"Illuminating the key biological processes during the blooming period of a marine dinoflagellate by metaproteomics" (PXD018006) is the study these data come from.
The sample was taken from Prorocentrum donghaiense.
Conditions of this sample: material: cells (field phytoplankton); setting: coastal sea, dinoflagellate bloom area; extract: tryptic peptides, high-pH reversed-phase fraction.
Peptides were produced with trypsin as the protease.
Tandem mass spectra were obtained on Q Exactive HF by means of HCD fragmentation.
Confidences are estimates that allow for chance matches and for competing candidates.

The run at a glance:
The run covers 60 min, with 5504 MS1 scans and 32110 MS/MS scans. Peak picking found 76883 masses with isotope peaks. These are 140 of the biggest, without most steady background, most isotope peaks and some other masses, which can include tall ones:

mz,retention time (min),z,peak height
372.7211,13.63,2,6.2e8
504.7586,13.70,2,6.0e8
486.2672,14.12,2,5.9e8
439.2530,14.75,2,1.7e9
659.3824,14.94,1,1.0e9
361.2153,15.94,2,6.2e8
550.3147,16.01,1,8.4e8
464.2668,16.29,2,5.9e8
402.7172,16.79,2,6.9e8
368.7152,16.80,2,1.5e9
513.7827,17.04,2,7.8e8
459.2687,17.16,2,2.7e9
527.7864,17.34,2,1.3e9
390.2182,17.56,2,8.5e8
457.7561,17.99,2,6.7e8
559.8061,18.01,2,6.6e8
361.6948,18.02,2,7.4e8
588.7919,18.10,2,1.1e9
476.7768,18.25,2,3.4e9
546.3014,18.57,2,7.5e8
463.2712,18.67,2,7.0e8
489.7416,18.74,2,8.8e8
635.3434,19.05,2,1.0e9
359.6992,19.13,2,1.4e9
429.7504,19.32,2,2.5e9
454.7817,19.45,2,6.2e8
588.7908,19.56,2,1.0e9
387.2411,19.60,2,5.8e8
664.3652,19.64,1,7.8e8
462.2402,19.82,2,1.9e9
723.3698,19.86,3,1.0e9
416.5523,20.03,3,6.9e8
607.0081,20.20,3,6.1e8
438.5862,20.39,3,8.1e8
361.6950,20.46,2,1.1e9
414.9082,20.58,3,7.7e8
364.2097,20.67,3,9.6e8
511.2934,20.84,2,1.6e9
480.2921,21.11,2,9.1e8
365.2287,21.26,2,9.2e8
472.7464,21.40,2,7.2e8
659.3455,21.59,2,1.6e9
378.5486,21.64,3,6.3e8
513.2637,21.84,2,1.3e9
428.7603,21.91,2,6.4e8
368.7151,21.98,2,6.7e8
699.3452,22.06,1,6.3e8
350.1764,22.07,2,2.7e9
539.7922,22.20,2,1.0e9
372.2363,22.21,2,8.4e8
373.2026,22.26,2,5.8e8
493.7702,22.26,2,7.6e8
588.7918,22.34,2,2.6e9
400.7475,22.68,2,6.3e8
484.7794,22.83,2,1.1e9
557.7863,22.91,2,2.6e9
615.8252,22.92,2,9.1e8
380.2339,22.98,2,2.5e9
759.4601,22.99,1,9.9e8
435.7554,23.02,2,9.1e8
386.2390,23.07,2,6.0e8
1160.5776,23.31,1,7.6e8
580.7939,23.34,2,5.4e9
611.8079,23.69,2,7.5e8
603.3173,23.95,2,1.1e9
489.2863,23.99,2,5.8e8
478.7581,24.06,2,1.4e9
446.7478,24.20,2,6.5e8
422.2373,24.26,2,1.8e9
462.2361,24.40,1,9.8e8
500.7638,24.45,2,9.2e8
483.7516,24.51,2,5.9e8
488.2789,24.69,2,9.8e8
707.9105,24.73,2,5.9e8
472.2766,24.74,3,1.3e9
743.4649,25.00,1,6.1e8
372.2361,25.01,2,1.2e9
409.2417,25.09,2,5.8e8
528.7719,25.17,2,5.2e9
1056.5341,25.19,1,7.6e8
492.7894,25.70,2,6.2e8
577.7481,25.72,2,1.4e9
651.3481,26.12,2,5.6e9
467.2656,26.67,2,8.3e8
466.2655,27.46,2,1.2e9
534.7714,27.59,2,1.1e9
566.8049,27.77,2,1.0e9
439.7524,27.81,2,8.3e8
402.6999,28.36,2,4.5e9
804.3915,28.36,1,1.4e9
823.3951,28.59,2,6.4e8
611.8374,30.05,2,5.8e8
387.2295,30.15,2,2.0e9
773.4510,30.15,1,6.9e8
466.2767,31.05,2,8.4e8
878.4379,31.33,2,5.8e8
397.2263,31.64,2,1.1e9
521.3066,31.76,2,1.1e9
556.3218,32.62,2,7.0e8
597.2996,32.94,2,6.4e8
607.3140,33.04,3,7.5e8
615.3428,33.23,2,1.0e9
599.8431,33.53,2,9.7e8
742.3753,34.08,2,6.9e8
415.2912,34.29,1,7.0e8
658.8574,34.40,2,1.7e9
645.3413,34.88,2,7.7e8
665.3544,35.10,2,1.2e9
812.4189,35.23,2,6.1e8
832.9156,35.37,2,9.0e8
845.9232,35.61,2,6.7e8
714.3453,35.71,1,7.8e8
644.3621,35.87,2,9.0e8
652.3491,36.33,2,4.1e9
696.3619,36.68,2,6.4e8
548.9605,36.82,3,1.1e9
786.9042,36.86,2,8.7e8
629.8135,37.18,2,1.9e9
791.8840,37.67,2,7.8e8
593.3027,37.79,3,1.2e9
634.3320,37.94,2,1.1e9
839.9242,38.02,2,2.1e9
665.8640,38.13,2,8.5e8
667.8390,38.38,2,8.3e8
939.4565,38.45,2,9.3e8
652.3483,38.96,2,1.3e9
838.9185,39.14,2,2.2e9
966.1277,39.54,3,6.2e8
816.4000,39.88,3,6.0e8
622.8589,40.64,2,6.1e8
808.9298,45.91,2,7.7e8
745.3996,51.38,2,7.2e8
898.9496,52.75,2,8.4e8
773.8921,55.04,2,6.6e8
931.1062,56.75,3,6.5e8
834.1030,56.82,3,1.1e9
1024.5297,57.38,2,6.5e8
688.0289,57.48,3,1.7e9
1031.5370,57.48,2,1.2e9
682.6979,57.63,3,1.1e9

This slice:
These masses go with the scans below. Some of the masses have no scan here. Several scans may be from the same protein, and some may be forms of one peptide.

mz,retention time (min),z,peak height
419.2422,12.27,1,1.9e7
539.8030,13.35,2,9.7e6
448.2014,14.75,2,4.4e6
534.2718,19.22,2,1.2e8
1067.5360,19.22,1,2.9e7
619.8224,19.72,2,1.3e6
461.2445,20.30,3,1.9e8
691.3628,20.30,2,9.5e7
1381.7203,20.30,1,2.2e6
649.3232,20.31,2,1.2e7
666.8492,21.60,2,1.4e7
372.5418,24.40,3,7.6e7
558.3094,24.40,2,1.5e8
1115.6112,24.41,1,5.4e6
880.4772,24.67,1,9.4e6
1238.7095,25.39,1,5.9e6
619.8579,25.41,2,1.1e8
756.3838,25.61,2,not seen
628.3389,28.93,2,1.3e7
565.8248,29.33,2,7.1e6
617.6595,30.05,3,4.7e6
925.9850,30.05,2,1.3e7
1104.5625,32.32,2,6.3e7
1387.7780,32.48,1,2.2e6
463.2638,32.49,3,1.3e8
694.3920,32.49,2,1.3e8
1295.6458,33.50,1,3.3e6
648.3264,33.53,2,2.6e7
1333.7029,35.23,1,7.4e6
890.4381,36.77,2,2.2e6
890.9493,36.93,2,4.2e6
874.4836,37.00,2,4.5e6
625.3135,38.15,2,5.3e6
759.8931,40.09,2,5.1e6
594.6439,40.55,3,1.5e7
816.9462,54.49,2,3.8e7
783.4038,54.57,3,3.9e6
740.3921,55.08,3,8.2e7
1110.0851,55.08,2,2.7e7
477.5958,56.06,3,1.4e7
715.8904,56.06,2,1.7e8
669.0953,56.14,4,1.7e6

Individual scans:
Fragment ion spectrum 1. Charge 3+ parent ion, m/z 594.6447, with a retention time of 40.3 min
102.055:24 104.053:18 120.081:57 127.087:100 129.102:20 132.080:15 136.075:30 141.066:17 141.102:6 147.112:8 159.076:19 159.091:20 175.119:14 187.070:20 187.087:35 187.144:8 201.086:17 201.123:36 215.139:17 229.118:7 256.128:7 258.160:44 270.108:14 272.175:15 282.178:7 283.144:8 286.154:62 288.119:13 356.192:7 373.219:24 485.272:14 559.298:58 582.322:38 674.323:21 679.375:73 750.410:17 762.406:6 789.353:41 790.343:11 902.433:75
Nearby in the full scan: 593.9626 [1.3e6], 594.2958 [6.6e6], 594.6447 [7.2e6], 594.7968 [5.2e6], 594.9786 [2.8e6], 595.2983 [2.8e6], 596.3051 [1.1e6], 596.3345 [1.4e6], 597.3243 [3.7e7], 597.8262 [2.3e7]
Ions assigned: 147.11 = y1, 485.27 = y5, 582.32 = y6, 679.38 = y7, 750.41 = y8, 187.07 = b2, 288.12 = b3, 129.10 = y1-H2O, 270.11 = b3-H2O, 159.08 = a2, 102.06 = immonium E, 104.05 = immonium M
Candidates:
#1 GETIVSLMAEAPPPSGPK as its M+1 isotope 90%
Protein: Sm protein B (PCOR1329_LOCUS29475, A0ABN9SFZ9, Prorocentrum cordatum)

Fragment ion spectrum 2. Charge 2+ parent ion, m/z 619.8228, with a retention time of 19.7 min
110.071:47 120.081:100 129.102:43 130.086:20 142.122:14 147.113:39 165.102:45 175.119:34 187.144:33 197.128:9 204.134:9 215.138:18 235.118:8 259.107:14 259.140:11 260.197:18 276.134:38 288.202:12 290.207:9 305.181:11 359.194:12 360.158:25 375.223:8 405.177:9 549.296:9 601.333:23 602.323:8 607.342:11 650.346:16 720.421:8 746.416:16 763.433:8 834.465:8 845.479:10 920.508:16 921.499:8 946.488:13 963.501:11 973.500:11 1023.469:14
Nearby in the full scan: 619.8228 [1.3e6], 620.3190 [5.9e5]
Ions assigned: 147.11 = y1, 549.30 = y5, 650.35 = y6, 763.43 = y7, 834.47 = y8, 963.50 = y9, 276.13 = b2, 405.18 = b3, 129.10 = y1-H2O, 130.09 = y1-NH3, 946.49 = y9-NH3, 259.11 = b2-NH3, 359.19 = internal-LTGS, 120.08 = immonium F
Candidates:
#1 FQEALTGSSK[+43.0058]K 80%
Protein: CRAL-TRIO domain-containing protein (PCOR1329_LOCUS52114, A0ABN9UVL2, Prorocentrum cordatum), if the peptide is right

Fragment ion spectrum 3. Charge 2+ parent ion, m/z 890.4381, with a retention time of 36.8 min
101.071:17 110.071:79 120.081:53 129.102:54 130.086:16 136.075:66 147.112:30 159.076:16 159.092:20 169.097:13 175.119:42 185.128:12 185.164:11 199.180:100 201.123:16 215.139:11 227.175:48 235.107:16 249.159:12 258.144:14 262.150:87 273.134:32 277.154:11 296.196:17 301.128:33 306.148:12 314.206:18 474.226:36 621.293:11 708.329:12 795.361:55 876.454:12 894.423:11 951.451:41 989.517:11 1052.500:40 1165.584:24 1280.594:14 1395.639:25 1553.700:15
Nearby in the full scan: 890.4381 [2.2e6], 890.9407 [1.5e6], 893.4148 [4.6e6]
Ions assigned: 175.12 = y1, 262.15 = y2, 474.23 = y4, 621.29 = y5, 708.33 = y6, 795.36 = y7, 894.42 = y8, 951.45 = y9, 1052.50 = y10, 1165.58 = y11, 1280.59 = y12, 1395.64 = y13, 1553.70 = y15, 227.18 = b2, 314.21 = b3, 296.20 = b3-H2O, 199.18 = a2, 159.08 = internal-SA, 201.12 = internal-IS, 215.14 = internal-LT, 235.11 = internal-SF, 258.14 = internal-TGV, 120.08 = immonium F
Candidates:
#1 LISAN[+0.9840]DLTGVSSFPDSR 99%
Protein: CRAL-TRIO domain-containing protein (PCOR1329_LOCUS52114, A0ABN9UVL2, Prorocentrum cordatum)

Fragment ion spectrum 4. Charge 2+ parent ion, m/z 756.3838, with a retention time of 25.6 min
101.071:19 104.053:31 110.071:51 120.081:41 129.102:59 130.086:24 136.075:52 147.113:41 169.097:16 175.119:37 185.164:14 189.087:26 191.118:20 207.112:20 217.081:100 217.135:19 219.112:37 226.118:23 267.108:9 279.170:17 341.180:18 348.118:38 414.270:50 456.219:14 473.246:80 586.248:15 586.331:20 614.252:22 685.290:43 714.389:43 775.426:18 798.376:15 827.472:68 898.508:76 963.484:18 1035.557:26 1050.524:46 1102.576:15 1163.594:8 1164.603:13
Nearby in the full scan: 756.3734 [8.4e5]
Ions assigned: 175.12 = y1, 473.25 = y5, 586.33 = y6, 714.39 = y7, 827.47 = y8, 898.51 = y9, 1035.56 = y10, 1164.60 = y11, 219.11 = b2, 614.25 = b5, 685.29 = b6, 798.38 = b7, 456.22 = y5-NH3, 191.12 = a2, 267.11 = internal-EH, 101.07 = immonium Q, 110.07 = immonium H, 120.08 = immonium F
Candidates:
#1 FAEEHAIQLPSGGR 99%
Protein: Thiopurine S-methyltransferase (PCOR1329_LOCUS28469, A0ABN9SC55, Prorocentrum cordatum)

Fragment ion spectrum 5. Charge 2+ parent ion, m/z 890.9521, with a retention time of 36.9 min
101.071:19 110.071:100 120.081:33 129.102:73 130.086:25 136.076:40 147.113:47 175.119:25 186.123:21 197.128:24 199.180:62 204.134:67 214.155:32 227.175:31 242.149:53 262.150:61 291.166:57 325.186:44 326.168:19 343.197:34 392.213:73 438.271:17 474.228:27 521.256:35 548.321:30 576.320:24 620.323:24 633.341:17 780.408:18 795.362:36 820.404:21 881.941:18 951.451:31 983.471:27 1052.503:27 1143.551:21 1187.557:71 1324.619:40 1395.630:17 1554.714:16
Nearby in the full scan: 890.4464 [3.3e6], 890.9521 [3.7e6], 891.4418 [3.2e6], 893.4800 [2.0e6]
Ions assigned: 175.12 = y1, 262.15 = y2, 474.23 = y4, 795.36 = y7, 951.45 = y9, 1052.50 = y10, 227.18 = b2, 199.18 = a2, 120.08 = immonium F
Candidates:
#1 LISANDLTGVSSFPDSR as its M+2 isotope 75%
#2 LISAN[+0.9840]DLTGVSSFPDSR as its M+1 isotope 15%
Either deamidation, or the instrument picked a heavier isotope.
Protein: CRAL-TRIO domain-containing protein (PCOR1329_LOCUS52114, A0ABN9UVL2, Prorocentrum cordatum)

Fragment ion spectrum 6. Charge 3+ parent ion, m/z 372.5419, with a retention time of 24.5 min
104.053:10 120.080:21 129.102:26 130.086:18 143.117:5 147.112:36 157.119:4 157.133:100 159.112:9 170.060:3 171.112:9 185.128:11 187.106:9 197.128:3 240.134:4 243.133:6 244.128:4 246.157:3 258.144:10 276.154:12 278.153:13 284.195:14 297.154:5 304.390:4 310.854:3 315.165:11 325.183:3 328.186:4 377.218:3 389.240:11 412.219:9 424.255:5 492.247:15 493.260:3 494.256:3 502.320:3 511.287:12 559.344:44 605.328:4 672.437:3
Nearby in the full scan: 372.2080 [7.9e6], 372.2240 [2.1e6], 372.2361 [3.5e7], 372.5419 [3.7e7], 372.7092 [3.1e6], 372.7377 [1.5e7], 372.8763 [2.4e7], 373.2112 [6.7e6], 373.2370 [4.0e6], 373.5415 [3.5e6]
Ions assigned: 147.11 = y1, 278.15 = y2, 377.22 = y3, 492.25 = y4, 605.33 = y5, 244.13 = b2, 315.17 = b3, 412.22 = b4, 511.29 = b5, 129.10 = y1-H2O, 130.09 = y1-NH3, 297.15 = b3-H2O, 494.26 = b5-NH3, 328.19 = internal-VID, 104.05 = immonium M
Candidates:
#1 DKAPVIDVMK 99%
Protein: Large ribosomal subunit protein uL15/eL18 domain-containing protein (PCOR1329_LOCUS27541, A0ABN9SAV6, Prorocentrum cordatum)

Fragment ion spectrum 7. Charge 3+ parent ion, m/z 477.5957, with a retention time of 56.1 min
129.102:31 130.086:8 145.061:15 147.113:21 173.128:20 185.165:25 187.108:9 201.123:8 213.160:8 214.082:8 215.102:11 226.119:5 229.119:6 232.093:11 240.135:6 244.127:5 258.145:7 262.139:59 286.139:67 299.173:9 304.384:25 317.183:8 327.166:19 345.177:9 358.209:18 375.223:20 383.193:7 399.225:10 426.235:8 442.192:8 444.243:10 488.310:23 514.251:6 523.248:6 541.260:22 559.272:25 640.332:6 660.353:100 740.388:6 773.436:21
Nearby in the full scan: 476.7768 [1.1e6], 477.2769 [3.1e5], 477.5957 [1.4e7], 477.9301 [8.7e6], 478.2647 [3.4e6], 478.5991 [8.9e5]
Ions assigned: 147.11 = y1, 262.14 = y2, 375.22 = y3, 488.31 = y4, 660.35 = y6, 773.44 = y7, 145.06 = b2, 232.09 = b3, 345.18 = b4, 444.24 = b5, 559.27 = b6, 129.10 = y1-H2O, 130.09 = y1-NH3, 244.13 = y2-H2O, 214.08 = b3-H2O, 327.17 = b4-H2O, 426.24 = b5-H2O, 541.26 = b6-H2O, 640.33 = b7-H2O, 317.18 = a4, 173.13 = internal-SI-CO, 185.17 = internal-IV-CO, 187.11 = internal-VD-CO, 201.12 = internal-SI, 213.16 = internal-IV, 215.10 = internal-VD, 229.12 = internal-DL, 240.14 = internal-GSI-H2O, 258.15 = internal-GSI, 286.14 = internal-LGD, 399.23 = internal-LGDL
Candidates:
#1 SGSIVDVLGDLLDK 99%
Protein: Uncharacterized protein (PCOR1329_LOCUS41944, A0ABN9TTR1, Prorocentrum cordatum)

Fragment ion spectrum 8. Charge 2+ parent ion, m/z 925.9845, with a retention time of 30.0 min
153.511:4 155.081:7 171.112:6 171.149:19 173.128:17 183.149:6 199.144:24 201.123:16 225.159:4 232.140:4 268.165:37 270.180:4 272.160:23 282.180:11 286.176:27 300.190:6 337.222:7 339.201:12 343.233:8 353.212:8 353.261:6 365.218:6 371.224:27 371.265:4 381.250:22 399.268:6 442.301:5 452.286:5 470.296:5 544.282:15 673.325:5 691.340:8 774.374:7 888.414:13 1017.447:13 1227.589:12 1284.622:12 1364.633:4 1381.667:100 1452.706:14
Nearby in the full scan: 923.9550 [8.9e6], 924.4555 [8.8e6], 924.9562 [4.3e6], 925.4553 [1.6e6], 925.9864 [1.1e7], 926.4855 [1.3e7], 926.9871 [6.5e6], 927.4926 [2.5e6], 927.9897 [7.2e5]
Ions assigned: 232.14 = y2, 544.28 = y6, 673.33 = y7, 774.37 = y8, 888.41 = y9, 1227.59 = y12, 1284.62 = y13, 1381.67 = y14, 691.34 = y14++, 1452.71 = y15, 199.14 = b2, 286.18 = b3, 470.30 = b5, 1364.63 = y14-NH3, 268.17 = b3-H2O, 381.25 = b4-H2O, 452.29 = b5-H2O, 171.15 = a2, 442.30 = a5, 155.08 = internal-PG, 173.13 = internal-SI-CO, 201.12 = internal-SI, 272.16 = internal-SIA, 282.18 = internal-IAP, 300.19 = internal-VSI, 339.20 = internal-IAPG, 365.22 = internal-PGPI
Candidates:
#1 VVSIAPGPIENTEGGPTGR 99%
Protein: 2,4-dienoyl-CoA reductase [(3E)-enoyl-CoA-producing] (PCOR1329_LOCUS2219, A0ABN9PIA0, Prorocentrum cordatum)

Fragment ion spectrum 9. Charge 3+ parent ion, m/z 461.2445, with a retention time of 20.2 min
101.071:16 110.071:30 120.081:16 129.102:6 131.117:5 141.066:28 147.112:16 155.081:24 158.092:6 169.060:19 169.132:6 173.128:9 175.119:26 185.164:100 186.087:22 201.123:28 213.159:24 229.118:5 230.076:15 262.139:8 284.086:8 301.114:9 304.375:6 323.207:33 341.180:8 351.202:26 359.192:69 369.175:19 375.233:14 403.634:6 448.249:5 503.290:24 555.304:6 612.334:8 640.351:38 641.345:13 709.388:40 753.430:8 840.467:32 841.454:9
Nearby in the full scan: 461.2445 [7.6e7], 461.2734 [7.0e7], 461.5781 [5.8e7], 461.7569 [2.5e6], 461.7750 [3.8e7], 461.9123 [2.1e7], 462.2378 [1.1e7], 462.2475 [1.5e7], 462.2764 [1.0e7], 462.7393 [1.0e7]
Ions assigned: 175.12 = y1, 375.23 = y3, 503.29 = y4, 640.35 = y5, 753.43 = y6, 840.47 = y7, 186.09 = b2, 301.11 = b3, 169.06 = b2-NH3, 284.09 = b3-NH3, 158.09 = a2, 101.07 = immonium Q, 110.07 = immonium H
Candidates:
#1 ANDLQSLHQTVR 99%
Protein: Superoxide dismutase (PCOR1329_LOCUS57460, A0ABN9VJ71, Prorocentrum cordatum)

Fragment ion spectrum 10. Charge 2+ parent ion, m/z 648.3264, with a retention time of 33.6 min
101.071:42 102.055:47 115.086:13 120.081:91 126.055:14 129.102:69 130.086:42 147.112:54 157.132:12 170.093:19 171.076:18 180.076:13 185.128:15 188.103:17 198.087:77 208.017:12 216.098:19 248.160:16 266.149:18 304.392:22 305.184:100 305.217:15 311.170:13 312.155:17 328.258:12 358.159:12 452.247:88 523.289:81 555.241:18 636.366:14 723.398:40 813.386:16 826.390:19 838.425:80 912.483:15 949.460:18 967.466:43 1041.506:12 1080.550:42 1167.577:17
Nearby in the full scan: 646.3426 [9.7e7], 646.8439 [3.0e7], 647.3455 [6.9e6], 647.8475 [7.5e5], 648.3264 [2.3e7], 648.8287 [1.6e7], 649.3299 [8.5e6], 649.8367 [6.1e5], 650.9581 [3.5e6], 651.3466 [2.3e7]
Ions assigned: 147.11 = y1, 248.16 = y2, 305.18 = y3, 452.25 = y4, 523.29 = y5, 636.37 = y6, 723.40 = y7, 838.43 = y8, 967.47 = y9, 1080.55 = y10, 1167.58 = y11, 216.10 = b2, 129.10 = y1-H2O, 130.09 = y1-NH3, 949.46 = y9-H2O, 198.09 = b2-H2O, 311.17 = b3-H2O, 312.16 = b3-NH3, 555.24 = b5-H2O, 826.39 = b8-H2O, 101.07 = a1, 188.10 = a2, 157.13 = internal-IA-CO, 185.13 = internal-IA, 358.16 = internal-LED, 102.06 = immonium E, 120.08 = immonium F
Candidates:
#1 QSLEDSIAFGTK 99%
Protein: Uncharacterized protein (PCOR1329_LOCUS41944, A0ABN9TTR1, Prorocentrum cordatum)

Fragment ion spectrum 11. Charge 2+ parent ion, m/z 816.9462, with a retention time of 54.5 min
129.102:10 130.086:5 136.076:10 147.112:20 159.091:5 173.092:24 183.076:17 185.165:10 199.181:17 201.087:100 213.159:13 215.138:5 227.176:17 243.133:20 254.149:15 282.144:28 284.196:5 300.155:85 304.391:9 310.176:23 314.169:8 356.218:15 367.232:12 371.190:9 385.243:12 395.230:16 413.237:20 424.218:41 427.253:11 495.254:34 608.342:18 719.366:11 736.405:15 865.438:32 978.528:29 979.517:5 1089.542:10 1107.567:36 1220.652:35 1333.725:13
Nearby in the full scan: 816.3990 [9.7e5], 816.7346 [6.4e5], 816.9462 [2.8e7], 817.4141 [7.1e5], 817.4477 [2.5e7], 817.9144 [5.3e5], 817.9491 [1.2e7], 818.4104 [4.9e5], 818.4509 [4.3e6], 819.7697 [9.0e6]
Ions assigned: -
Candidates: no peptide assigned

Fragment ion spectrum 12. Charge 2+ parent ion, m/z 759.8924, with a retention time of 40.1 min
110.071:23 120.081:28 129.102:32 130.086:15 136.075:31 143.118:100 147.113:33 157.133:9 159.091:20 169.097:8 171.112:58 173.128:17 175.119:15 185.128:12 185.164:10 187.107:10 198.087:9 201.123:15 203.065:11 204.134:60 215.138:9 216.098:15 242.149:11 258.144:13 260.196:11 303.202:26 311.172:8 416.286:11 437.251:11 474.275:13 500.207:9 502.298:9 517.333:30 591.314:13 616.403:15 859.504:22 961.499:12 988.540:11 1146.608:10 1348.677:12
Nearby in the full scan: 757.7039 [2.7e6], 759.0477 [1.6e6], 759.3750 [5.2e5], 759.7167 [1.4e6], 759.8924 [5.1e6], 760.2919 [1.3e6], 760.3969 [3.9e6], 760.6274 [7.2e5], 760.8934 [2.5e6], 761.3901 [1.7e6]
Ions assigned: 147.11 = y1, 204.13 = y2, 303.20 = y3, 416.29 = y4, 517.33 = y5, 616.40 = y6, 859.50 = y8, 988.54 = y9, 1146.61 = y11, 1348.68 = y13, 171.11 = b2, 258.14 = b3, 129.10 = y1-H2O, 130.09 = y1-NH3, 187.11 = y2-NH3, 143.12 = a2, 173.13 = internal-VT-CO, 201.12 = internal-VT, 203.07 = internal-SD, 215.14 = internal-TL, 159.09 = immonium W
Candidates:
#1 AVSDGTEGWVTLVGK 99%
Protein: Uncharacterized protein (PCOR1329_LOCUS37455, A0ABN9TBY1, Prorocentrum cordatum)

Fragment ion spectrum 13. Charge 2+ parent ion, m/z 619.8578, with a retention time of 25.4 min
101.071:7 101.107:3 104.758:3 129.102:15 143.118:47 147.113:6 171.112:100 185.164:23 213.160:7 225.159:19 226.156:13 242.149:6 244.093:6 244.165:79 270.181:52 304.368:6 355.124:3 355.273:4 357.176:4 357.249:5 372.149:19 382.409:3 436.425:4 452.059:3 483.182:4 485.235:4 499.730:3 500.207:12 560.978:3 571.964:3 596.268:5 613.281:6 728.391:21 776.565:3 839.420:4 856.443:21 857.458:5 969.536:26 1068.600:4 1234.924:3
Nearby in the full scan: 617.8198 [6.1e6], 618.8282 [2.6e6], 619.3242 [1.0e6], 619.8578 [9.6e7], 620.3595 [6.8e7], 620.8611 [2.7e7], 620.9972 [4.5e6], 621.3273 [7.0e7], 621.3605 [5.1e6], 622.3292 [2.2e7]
Ions assigned: 147.11 = y1, 244.17 = y2, 357.25 = y3, 728.39 = y6, 856.44 = y7, 969.54 = y8, 1068.60 = y9, 171.11 = b2, 270.18 = b3, 129.10 = y1-H2O, 226.16 = y2-H2O, 839.42 = y7-NH3, 143.12 = a2, 185.16 = internal-VL-CO, 213.16 = internal-VL, 242.15 = internal-LQ, 244.09 = internal-QD, 357.18 = internal-LQD, 372.15 = internal-QDQ, 485.24 = internal-LQDQ, 500.21 = internal-QDQQ, 101.07 = immonium Q, 101.11 = immonium K
Candidates:
#1 VAVLQDQQIPK 99%
Protein: D-isomer specific 2-hydroxyacid dehydrogenase NAD-binding domain-containing protein (PCOR1329_LOCUS80865, A0ABN9XXY3, Prorocentrum cordatum)

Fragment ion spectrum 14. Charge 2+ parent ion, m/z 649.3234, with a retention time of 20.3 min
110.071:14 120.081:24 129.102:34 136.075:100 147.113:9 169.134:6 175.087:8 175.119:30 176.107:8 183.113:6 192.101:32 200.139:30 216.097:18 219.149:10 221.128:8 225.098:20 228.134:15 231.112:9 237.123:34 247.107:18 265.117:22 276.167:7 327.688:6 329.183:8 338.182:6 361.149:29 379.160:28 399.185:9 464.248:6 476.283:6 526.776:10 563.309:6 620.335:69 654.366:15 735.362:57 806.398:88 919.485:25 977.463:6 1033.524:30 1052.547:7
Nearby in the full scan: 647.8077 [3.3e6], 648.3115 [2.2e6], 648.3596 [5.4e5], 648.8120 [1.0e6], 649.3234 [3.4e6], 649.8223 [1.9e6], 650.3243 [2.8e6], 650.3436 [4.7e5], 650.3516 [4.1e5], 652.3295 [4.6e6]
Ions assigned: 175.12 = y1, 276.17 = y2, 476.28 = y4, 563.31 = y5, 620.34 = y6, 735.36 = y7, 806.40 = y8, 919.49 = y9, 1033.52 = y10, 265.12 = b2, 379.16 = b3, 247.11 = b2-H2O, 361.15 = b3-H2O, 237.12 = a2, 200.14 = internal-NL-CO, 216.10 = internal-TN, 228.13 = internal-NL, 329.18 = internal-TNL, 136.08 = immonium Y
Candidates:
#1 YTNLADGSTVTR 99%
Protein: peptidylprolyl isomerase (PCOR1329_LOCUS40359, A0ABN9TLY7, Prorocentrum cordatum)

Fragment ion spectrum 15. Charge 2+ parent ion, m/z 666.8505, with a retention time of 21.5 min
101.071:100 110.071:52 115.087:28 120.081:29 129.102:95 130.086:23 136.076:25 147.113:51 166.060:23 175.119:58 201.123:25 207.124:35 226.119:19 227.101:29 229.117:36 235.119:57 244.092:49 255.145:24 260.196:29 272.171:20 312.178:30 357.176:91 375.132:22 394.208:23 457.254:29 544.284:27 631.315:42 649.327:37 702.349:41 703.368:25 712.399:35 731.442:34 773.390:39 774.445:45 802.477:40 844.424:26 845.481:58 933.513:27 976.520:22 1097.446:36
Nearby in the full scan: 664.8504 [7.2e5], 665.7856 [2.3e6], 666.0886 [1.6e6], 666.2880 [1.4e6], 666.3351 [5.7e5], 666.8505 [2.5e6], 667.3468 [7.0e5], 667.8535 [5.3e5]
Ions assigned: 147.11 = y1, 260.20 = y2, 774.45 = y7, 845.48 = y8, 976.52 = y9, 229.12 = b2, 357.18 = b3, 129.10 = y1-H2O, 130.09 = y1-NH3, 544.28 = y10-NH3++, 201.12 = a2, 375.13 = internal-DQM, 101.07 = immonium Q
Candidates:
#1 IDQMAANSAK[+43.0058]LK 85%
Protein: Uncharacterized protein (PCOR1329_LOCUS41944, A0ABN9TTR1, Prorocentrum cordatum)

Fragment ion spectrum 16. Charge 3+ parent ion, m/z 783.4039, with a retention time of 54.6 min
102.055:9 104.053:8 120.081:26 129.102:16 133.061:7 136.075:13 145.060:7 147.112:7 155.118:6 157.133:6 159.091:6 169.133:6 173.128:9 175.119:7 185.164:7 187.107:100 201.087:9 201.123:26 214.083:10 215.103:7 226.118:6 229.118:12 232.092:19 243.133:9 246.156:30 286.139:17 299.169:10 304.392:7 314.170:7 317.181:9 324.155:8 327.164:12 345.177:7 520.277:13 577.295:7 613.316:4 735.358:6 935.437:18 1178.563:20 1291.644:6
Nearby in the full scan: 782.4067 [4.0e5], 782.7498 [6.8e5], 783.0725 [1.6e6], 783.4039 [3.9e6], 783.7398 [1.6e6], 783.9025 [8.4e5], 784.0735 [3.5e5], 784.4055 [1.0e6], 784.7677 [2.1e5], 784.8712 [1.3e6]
Ions assigned: 175.12 = y1, 246.16 = y2, 735.36 = y7, 935.44 = y9, 1178.56 = y11, 1291.64 = y12, 145.06 = b2, 232.09 = b3, 345.18 = b4, 214.08 = b3-H2O, 327.16 = b4-H2O, 317.18 = a4, 286.14 = internal-LGD, 314.17 = internal-VDV, 102.06 = immonium E
Candidates:
#1 SGSIVDVLGDLLDKAESSLSDAR as its M+1 isotope 90%
Protein: Uncharacterized protein (PCOR1329_LOCUS41944, A0ABN9TTR1, Prorocentrum cordatum)

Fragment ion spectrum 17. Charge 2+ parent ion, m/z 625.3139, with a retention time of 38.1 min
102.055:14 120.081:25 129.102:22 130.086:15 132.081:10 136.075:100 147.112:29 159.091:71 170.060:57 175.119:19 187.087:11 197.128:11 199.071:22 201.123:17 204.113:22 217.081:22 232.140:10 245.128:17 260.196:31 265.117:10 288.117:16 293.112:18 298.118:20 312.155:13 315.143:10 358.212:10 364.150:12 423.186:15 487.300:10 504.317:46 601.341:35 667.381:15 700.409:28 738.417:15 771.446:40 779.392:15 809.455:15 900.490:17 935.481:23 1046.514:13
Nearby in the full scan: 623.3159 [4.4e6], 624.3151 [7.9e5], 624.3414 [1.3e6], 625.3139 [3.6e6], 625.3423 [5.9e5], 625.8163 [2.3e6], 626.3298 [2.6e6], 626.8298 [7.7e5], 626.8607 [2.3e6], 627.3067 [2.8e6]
Ions assigned: 147.11 = y1, 260.20 = y2, 779.39 = y7, 935.48 = y9, 315.14 = b2, 129.10 = y1-H2O, 130.09 = y1-NH3, 1046.51 = y10-NH3, 298.12 = b2-NH3, 120.08 = immonium F, 159.09 = immonium W
Candidates:
#1 WQGVAFADDLK 90%
Protein: Ubiquitin-like domain-containing protein (PCOR1329_LOCUS11621, A0ABN9QIR4, Prorocentrum cordatum)

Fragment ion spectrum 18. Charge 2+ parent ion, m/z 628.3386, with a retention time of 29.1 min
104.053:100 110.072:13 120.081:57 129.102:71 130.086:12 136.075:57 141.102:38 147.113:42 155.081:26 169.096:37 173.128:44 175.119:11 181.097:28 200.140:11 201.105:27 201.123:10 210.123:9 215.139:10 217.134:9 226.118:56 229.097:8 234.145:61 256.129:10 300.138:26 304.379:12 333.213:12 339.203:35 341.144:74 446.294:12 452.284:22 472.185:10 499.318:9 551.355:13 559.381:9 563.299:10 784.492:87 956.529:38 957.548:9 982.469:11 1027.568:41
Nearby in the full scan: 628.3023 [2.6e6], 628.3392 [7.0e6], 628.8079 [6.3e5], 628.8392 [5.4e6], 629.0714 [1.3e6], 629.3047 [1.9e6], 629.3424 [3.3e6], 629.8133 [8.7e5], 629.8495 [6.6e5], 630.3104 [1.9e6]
Ions assigned: 147.11 = y1, 234.15 = y2, 333.21 = y3, 446.29 = y4, 559.38 = y5, 784.49 = y7, 956.53 = y9, 1027.57 = y10, 229.10 = b2, 300.14 = b3, 472.19 = b5, 129.10 = y1-H2O, 130.09 = y1-NH3, 201.11 = a2, 141.10 = internal-PA-CO, 169.10 = internal-PA, 226.12 = internal-PQ, 339.20 = internal-PQI, 341.14 = internal-DPQ, 452.28 = internal-PQIL, 551.36 = internal-PQILV, 104.05 = immonium M
Candidates:
#1 MPAGDPQILVSK 99%
Protein: Uncharacterized protein (PCOR1329_LOCUS54839, A0ABN9V5W4, Prorocentrum cordatum)

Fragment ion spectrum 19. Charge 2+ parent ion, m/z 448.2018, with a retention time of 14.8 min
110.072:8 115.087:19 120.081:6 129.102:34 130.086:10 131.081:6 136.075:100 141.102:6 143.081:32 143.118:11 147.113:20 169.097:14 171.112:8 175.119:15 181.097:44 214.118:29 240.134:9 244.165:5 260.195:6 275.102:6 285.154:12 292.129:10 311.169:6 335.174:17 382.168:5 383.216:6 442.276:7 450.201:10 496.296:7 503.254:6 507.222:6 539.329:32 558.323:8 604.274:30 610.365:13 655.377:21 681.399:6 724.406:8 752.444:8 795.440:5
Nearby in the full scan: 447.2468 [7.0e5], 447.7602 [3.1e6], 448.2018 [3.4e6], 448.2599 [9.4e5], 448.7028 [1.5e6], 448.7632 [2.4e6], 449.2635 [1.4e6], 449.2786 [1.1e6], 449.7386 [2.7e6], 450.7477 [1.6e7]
Ions assigned: 147.11 = y1, 335.17 = y3, 450.20 = y4, 507.22 = y5, 604.27 = y6, 292.13 = b2, 129.10 = y1-H2O, 130.09 = y1-NH3, 275.10 = b2-NH3, 136.08 = immonium Y
Candidates:
#1 YQPGN[+0.9840]GMK 99%
Protein: Peptidylprolyl isomerase (PCOR1329_LOCUS679, A0ABN9PFQ0, Prorocentrum cordatum)

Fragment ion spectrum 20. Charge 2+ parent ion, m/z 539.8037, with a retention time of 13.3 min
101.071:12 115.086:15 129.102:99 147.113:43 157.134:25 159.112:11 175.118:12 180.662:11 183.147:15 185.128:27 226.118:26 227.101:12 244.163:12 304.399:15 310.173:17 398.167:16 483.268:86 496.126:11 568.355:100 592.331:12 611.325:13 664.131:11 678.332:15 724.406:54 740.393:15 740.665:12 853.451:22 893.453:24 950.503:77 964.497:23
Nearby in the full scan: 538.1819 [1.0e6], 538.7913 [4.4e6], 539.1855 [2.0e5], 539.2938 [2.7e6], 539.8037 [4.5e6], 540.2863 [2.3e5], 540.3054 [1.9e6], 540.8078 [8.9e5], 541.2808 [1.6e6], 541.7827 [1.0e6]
Ions assigned: 175.12 = y1, 483.27 = y5, 611.33 = y6, 724.41 = y7, 853.45 = y8, 950.50 = y9, 101.07 = immonium Q
Candidates:
#1 KPEIQPGPGR 99%
Protein: Sm protein B (PCOR1329_LOCUS29475, A0ABN9SFZ9, Prorocentrum cordatum)

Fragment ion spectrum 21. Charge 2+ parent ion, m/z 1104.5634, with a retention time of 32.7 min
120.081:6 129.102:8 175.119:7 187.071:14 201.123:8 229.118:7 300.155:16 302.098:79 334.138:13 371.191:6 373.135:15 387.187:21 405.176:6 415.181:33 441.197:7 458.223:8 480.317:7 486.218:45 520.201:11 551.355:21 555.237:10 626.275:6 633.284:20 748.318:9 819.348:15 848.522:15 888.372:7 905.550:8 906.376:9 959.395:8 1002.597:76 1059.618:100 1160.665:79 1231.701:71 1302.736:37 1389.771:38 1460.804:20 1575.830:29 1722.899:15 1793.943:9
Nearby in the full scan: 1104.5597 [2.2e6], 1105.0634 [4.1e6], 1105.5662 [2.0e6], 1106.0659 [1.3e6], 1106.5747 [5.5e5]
Ions assigned: -
Candidates: not identified

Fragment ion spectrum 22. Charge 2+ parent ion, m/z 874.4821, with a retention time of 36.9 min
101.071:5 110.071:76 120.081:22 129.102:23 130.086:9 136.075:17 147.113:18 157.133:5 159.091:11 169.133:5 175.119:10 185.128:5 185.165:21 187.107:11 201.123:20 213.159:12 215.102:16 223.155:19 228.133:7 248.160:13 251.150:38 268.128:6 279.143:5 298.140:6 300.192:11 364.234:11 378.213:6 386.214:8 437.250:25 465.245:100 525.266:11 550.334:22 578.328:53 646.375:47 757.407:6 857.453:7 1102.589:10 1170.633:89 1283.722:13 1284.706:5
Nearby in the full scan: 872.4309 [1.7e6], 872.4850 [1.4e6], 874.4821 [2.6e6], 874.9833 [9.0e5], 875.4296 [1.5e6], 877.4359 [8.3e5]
Ions assigned: 147.11 = y1, 248.16 = y2, 646.38 = y6, 437.25 = y8++, 1170.63 = y11, 1283.72 = y12, 465.25 = b4, 578.33 = b5, 1102.59 = b10, 129.10 = y1-H2O, 130.09 = y1-NH3, 757.41 = y7-NH3, 857.45 = b8-H2O, 201.12 = a2, 300.19 = a3, 550.33 = a5, 223.16 = internal-HL-CO, 228.13 = internal-VQ, 251.15 = internal-HL, 298.14 = internal-PAE, 525.27 = internal-PAEVQ, 101.07 = immonium Q, 110.07 = immonium H
Candidates:
#1 EVVHLPAEVQPSTLTK 40%

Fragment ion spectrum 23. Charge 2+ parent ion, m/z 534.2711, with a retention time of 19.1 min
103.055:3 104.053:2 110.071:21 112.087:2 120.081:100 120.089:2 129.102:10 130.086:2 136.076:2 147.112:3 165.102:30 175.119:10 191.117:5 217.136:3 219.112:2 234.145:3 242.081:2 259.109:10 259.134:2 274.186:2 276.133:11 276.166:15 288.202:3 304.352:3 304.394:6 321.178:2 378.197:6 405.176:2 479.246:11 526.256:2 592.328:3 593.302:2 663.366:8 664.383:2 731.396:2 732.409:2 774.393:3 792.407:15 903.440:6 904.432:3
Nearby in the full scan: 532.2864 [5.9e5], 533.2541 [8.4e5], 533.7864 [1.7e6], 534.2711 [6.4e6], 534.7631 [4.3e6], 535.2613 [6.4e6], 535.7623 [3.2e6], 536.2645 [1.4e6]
Ions assigned: 147.11 = y1, 234.15 = y2, 321.18 = y3, 378.20 = y4, 479.25 = y5, 592.33 = y6, 663.37 = y7, 792.41 = y8, 276.13 = b2, 405.18 = b3, 129.10 = y1-H2O, 130.09 = y1-NH3, 774.39 = y8-H2O, 903.44 = y9-NH3, 259.11 = b2-NH3, 120.08 = immonium F
Candidates:
#1 FQEALTGSSK 99%
Protein: CRAL-TRIO domain-containing protein (PCOR1329_LOCUS52114, A0ABN9UVL2, Prorocentrum cordatum)

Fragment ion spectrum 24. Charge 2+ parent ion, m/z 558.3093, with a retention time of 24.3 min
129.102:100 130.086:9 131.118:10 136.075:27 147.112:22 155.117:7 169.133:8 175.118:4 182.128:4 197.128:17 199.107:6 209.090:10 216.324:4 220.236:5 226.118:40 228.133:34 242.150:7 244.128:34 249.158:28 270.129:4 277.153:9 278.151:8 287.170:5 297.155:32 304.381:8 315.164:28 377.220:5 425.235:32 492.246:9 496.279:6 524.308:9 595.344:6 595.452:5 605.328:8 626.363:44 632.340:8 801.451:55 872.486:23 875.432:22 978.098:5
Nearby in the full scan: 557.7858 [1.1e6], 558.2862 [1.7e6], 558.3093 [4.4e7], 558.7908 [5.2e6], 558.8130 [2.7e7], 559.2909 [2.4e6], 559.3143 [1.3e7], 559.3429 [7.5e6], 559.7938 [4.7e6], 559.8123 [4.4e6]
Same neutral mass as scan 6, at another charge and at about the same time. Recurring here: scan 6's b2, b3, y1, y2, y3, y4 and y5.
Ions assigned: 147.11 = y1, 278.15 = y2, 377.22 = y3, 492.25 = y4, 605.33 = y5, 801.45 = y7, 872.49 = y8, 244.13 = b2, 315.16 = b3, 129.10 = y1-H2O, 130.09 = y1-NH3, 226.12 = b2-H2O, 297.16 = b3-H2O, 287.17 = a3, 425.24 = internal-PVID, 524.31 = internal-PVIDV
Candidates:
#1 DKAPVIDVMK 99%
Protein: Large ribosomal subunit protein uL15/eL18 domain-containing protein (PCOR1329_LOCUS27541, A0ABN9SAV6, Prorocentrum cordatum)

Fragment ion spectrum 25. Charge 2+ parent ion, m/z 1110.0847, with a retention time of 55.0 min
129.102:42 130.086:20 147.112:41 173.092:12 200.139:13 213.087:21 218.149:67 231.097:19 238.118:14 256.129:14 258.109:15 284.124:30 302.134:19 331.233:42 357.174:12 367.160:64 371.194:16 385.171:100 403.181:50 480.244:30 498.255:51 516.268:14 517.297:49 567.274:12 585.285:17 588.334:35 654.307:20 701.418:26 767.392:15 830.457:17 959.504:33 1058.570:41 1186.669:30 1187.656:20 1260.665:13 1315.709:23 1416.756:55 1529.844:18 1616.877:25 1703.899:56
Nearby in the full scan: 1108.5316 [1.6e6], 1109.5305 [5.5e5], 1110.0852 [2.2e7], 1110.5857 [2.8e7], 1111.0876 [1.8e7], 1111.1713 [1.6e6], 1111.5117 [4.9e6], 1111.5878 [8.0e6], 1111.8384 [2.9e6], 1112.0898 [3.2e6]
Ions assigned: 147.11 = y1, 218.15 = y2, 331.23 = y3, 517.30 = y5, 588.33 = y6, 701.42 = y7, 830.46 = y8, 959.50 = y9, 1260.67 = b12, 129.10 = y1-H2O, 130.09 = y1-NH3, 200.14 = y2-H2O, 258.11 = internal-AGQ[+0.9840], 371.19 = internal-ELAG
Candidates:
#1 EIASISSLTEKTEELAGQ[+0.9840]IAK 90%
Protein: Uncharacterized protein (PCOR1329_LOCUS41944, A0ABN9TTR1, Prorocentrum cordatum)

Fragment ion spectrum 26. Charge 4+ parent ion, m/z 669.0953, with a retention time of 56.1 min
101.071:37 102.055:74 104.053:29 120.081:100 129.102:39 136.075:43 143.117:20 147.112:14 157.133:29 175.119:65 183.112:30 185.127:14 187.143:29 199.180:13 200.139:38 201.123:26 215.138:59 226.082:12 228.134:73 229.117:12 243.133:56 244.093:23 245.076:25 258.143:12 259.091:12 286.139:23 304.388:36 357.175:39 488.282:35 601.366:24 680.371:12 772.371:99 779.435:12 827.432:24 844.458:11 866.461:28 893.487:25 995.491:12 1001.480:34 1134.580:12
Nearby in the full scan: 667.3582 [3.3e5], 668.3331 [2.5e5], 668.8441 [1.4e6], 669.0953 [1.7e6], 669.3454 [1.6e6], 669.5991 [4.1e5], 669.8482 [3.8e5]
Ions assigned: 175.12 = y1, 772.37 = y6, 1001.48 = y8, 228.13 = b2, 488.28 = b4, 601.37 = b5, 844.46 = b7, 286.14 = y4-NH3++, 827.43 = b7-NH3, 101.07 = a1, 200.14 = a2, 187.14 = internal-TL-CO, 201.12 = internal-LN[+0.9840]-CO, 215.14 = internal-TL, 229.12 = internal-LN[+0.9840], 243.13 = internal-LE, 244.09 = internal-N[+0.9840]Q, 259.09 = internal-EE, 357.18 = internal-LN[+0.9840]Q, 102.06 = immonium E, 120.08 = immonium F
Candidates:
#1 QVLFLN[+0.9840]QLEETLELTQPSEFHR as its M+1 isotope 50%
#2 QVLFLNQ[+0.9840]LEETLELTQPSEFHR as its M+1 isotope 20%
Protein: Serine/threonine protein phosphatase 2A regulatory subunit (PCOR1329_LOCUS79344, A0ABN9XWL1, Prorocentrum cordatum), if the peptide is right

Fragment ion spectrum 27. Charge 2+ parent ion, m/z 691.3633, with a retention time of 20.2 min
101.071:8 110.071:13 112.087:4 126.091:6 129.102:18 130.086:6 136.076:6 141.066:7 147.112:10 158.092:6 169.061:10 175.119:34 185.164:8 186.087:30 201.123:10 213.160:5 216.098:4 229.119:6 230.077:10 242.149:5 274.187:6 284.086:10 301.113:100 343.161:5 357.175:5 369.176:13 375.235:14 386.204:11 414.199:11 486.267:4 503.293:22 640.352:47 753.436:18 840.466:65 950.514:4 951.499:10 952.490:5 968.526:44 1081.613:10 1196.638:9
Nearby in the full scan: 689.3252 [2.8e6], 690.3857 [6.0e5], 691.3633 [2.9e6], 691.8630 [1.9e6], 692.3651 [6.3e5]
Same neutral mass as scan 9, at another charge and at about the same time. Recurring here: that scan's b2, b3, y1, y3, y4, y5, y6 and y7.
Ions assigned: 175.12 = y1, 274.19 = y2, 375.24 = y3, 503.29 = y4, 640.35 = y5, 753.44 = y6, 840.47 = y7, 968.53 = y8, 1081.61 = y9, 1196.64 = y10, 186.09 = b2, 301.11 = b3, 414.20 = b4, 486.27 = y4-NH3, 950.51 = y8-H2O, 951.50 = y8-NH3, 169.06 = b2-NH3, 284.09 = b3-NH3, 158.09 = a2, 386.20 = a4, 201.12 = internal-SL, 216.10 = internal-QS, 229.12 = internal-DL, 230.08 = internal-ND, 242.15 = internal-LQ, 343.16 = internal-NDL, 357.18 = internal-DLQ, 101.07 = immonium Q, 110.07 = immonium H, 112.09 = immonium R-NH3
Candidates:
#1 ANDLQSLHQTVR 99%
Protein: Superoxide dismutase (PCOR1329_LOCUS57460, A0ABN9VJ71, Prorocentrum cordatum)

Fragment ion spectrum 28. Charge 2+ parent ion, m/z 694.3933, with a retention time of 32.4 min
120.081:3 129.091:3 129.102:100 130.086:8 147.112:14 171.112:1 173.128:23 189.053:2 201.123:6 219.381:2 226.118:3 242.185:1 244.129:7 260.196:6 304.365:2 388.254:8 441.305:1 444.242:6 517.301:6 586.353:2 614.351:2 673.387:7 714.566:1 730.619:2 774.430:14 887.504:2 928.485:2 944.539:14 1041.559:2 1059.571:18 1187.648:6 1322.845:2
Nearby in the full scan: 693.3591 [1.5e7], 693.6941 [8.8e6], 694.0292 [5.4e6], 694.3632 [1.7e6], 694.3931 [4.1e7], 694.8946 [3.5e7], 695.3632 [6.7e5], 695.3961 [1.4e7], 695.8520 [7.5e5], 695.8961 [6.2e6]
Ions assigned: 147.11 = y1, 260.20 = y2, 774.43 = y8, 887.50 = y9, 944.54 = y10, 1059.57 = y11, 1187.65 = y12, 201.12 = b2, 444.24 = b4, 614.35 = b6, 129.10 = y1-H2O, 130.09 = y1-NH3, 242.19 = y2-H2O, 1041.56 = y11-H2O, 173.13 = a2, 586.35 = a6, 171.11 = internal-GI, 244.13 = internal-KD
Candidates:
#1 SLKDGISGVEAALK 99%
Protein: Uncharacterized protein (PCOR1329_LOCUS41944, A0ABN9TTR1, Prorocentrum cordatum)

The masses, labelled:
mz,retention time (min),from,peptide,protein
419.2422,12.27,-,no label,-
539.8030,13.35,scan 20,KPEIQPGPGR,Sm protein B (A0ABN9SFZ9)
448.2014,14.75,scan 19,YQPGN[+0.9840]GMK,Peptidylprolyl isomerase (A0ABN9PFQ0)
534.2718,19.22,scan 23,FQEALTGSSK,CRAL-TRIO domain-containing protein (A0ABN9UVL2)
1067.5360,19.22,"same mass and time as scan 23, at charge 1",FQEALTGSSK,CRAL-TRIO domain-containing protein (A0ABN9UVL2)
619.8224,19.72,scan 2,FQEALTGSSK[+43.0058]K (uncertain),"CRAL-TRIO domain-containing protein (A0ABN9UVL2), if the peptide is right"
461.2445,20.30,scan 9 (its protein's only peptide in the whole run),ANDLQSLHQTVR,Superoxide dismutase (A0ABN9VJ71) (rests on one peptide)
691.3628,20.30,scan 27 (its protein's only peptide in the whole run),ANDLQSLHQTVR,Superoxide dismutase (A0ABN9VJ71) (rests on one peptide)
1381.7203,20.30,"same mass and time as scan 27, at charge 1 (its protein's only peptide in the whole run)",ANDLQSLHQTVR,Superoxide dismutase (A0ABN9VJ71) (rests on one peptide)
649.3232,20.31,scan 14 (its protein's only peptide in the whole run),YTNLADGSTVTR,peptidylprolyl isomerase (A0ABN9TLY7) (rests on one peptide)
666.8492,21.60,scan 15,IDQMAANSAK[+43.0058]LK,Uncharacterized protein (A0ABN9TTR1)
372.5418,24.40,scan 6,DKAPVIDVMK,Large ribosomal subunit protein uL15/eL18 domain-containing protein (A0ABN9SAV6)
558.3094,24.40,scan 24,DKAPVIDVMK,Large ribosomal subunit protein uL15/eL18 domain-containing protein (A0ABN9SAV6)
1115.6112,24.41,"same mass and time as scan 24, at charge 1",DKAPVIDVMK,Large ribosomal subunit protein uL15/eL18 domain-containing protein (A0ABN9SAV6)
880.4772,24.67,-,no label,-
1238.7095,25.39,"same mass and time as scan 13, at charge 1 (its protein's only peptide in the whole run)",VAVLQDQQIPK,D-isomer specific 2-hydroxyacid dehydrogenase NAD-binding domain-containing protein (A0ABN9XXY3) (rests on one peptide)
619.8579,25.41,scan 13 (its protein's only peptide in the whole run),VAVLQDQQIPK,D-isomer specific 2-hydroxyacid dehydrogenase NAD-binding domain-containing protein (A0ABN9XXY3) (rests on one peptide)
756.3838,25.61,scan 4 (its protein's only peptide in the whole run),FAEEHAIQLPSGGR,Thiopurine S-methyltransferase (A0ABN9SC55) (rests on one peptide)
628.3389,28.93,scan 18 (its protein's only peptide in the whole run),MPAGDPQILVSK,Uncharacterized protein (A0ABN9V5W4) (rests on one peptide)
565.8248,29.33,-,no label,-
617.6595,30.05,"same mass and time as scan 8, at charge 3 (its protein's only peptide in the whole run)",VVSIAPGPIENTEGGPTGR,"2,4-dienoyl-CoA reductase [(3E)-enoyl-CoA-producing] (A0ABN9PIA0) (rests on one peptide)"
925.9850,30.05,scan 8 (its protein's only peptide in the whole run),VVSIAPGPIENTEGGPTGR,"2,4-dienoyl-CoA reductase [(3E)-enoyl-CoA-producing] (A0ABN9PIA0) (rests on one peptide)"
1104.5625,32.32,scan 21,no label,-
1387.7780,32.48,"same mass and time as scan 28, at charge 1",SLKDGISGVEAALK,Uncharacterized protein (A0ABN9TTR1)
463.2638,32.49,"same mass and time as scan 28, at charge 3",SLKDGISGVEAALK,Uncharacterized protein (A0ABN9TTR1)
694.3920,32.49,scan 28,SLKDGISGVEAALK,Uncharacterized protein (A0ABN9TTR1)
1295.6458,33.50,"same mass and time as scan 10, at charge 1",QSLEDSIAFGTK,Uncharacterized protein (A0ABN9TTR1)
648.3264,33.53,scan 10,QSLEDSIAFGTK,Uncharacterized protein (A0ABN9TTR1)
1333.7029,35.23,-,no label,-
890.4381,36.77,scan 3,LISAN[+0.9840]DLTGVSSFPDSR,CRAL-TRIO domain-containing protein (A0ABN9UVL2)
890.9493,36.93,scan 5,LISANDLTGVSSFPDSR as its M+2 isotope (uncertain),CRAL-TRIO domain-containing protein (A0ABN9UVL2)
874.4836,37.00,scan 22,EVVHLPAEVQPSTLTK (only a guess),-
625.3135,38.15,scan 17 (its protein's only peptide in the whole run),WQGVAFADDLK,Ubiquitin-like domain-containing protein (A0ABN9QIR4) (rests on one peptide)
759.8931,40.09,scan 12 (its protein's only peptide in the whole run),AVSDGTEGWVTLVGK,Uncharacterized protein (A0ABN9TBY1) (rests on one peptide)
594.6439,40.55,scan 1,GETIVSLMAEAPPPSGPK as its M+1 isotope,Sm protein B (A0ABN9SFZ9)
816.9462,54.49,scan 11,no label,-
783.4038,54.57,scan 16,SGSIVDVLGDLLDKAESSLSDAR as its M+1 isotope,Uncharacterized protein (A0ABN9TTR1)
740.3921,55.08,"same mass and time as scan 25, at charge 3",EIASISSLTEKTEELAGQ[+0.9840]IAK,Uncharacterized protein (A0ABN9TTR1)
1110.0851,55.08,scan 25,EIASISSLTEKTEELAGQ[+0.9840]IAK,Uncharacterized protein (A0ABN9TTR1)
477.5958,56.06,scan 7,SGSIVDVLGDLLDK,Uncharacterized protein (A0ABN9TTR1)
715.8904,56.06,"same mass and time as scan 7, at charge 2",SGSIVDVLGDLLDK,Uncharacterized protein (A0ABN9TTR1)
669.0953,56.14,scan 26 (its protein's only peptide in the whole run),QVLFLN[+0.9840]QLEETLELTQPSEFHR as its M+1 isotope (uncertain),"Serine/threonine protein phosphatase 2A regulatory subunit (A0ABN9XWL1), if the peptide is right (rests on one peptide)"

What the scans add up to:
- Scans 1 and 20: 2 peptides of Sm protein B (PCOR1329_LOCUS29475, A0ABN9SFZ9, Prorocentrum cordatum). These scans cover residues 73-100 of its 165 residues.
- Scans 3, 5 and 23: 2 peptides of CRAL-TRIO domain-containing protein (PCOR1329_LOCUS52114, A0ABN9UVL2, Prorocentrum cordatum). These scans cover residues 218-244 of its 320 residues. Scan 2 may belong here too.
- Scans 7, 10, 15, 16, 25 and 28: 6 peptides of Uncharacterized protein (PCOR1329_LOCUS41944, A0ABN9TTR1, Prorocentrum cordatum). These scans cover residues 135-155, 265-287, 302-313, 512-523 and 560-573 of its 714 residues.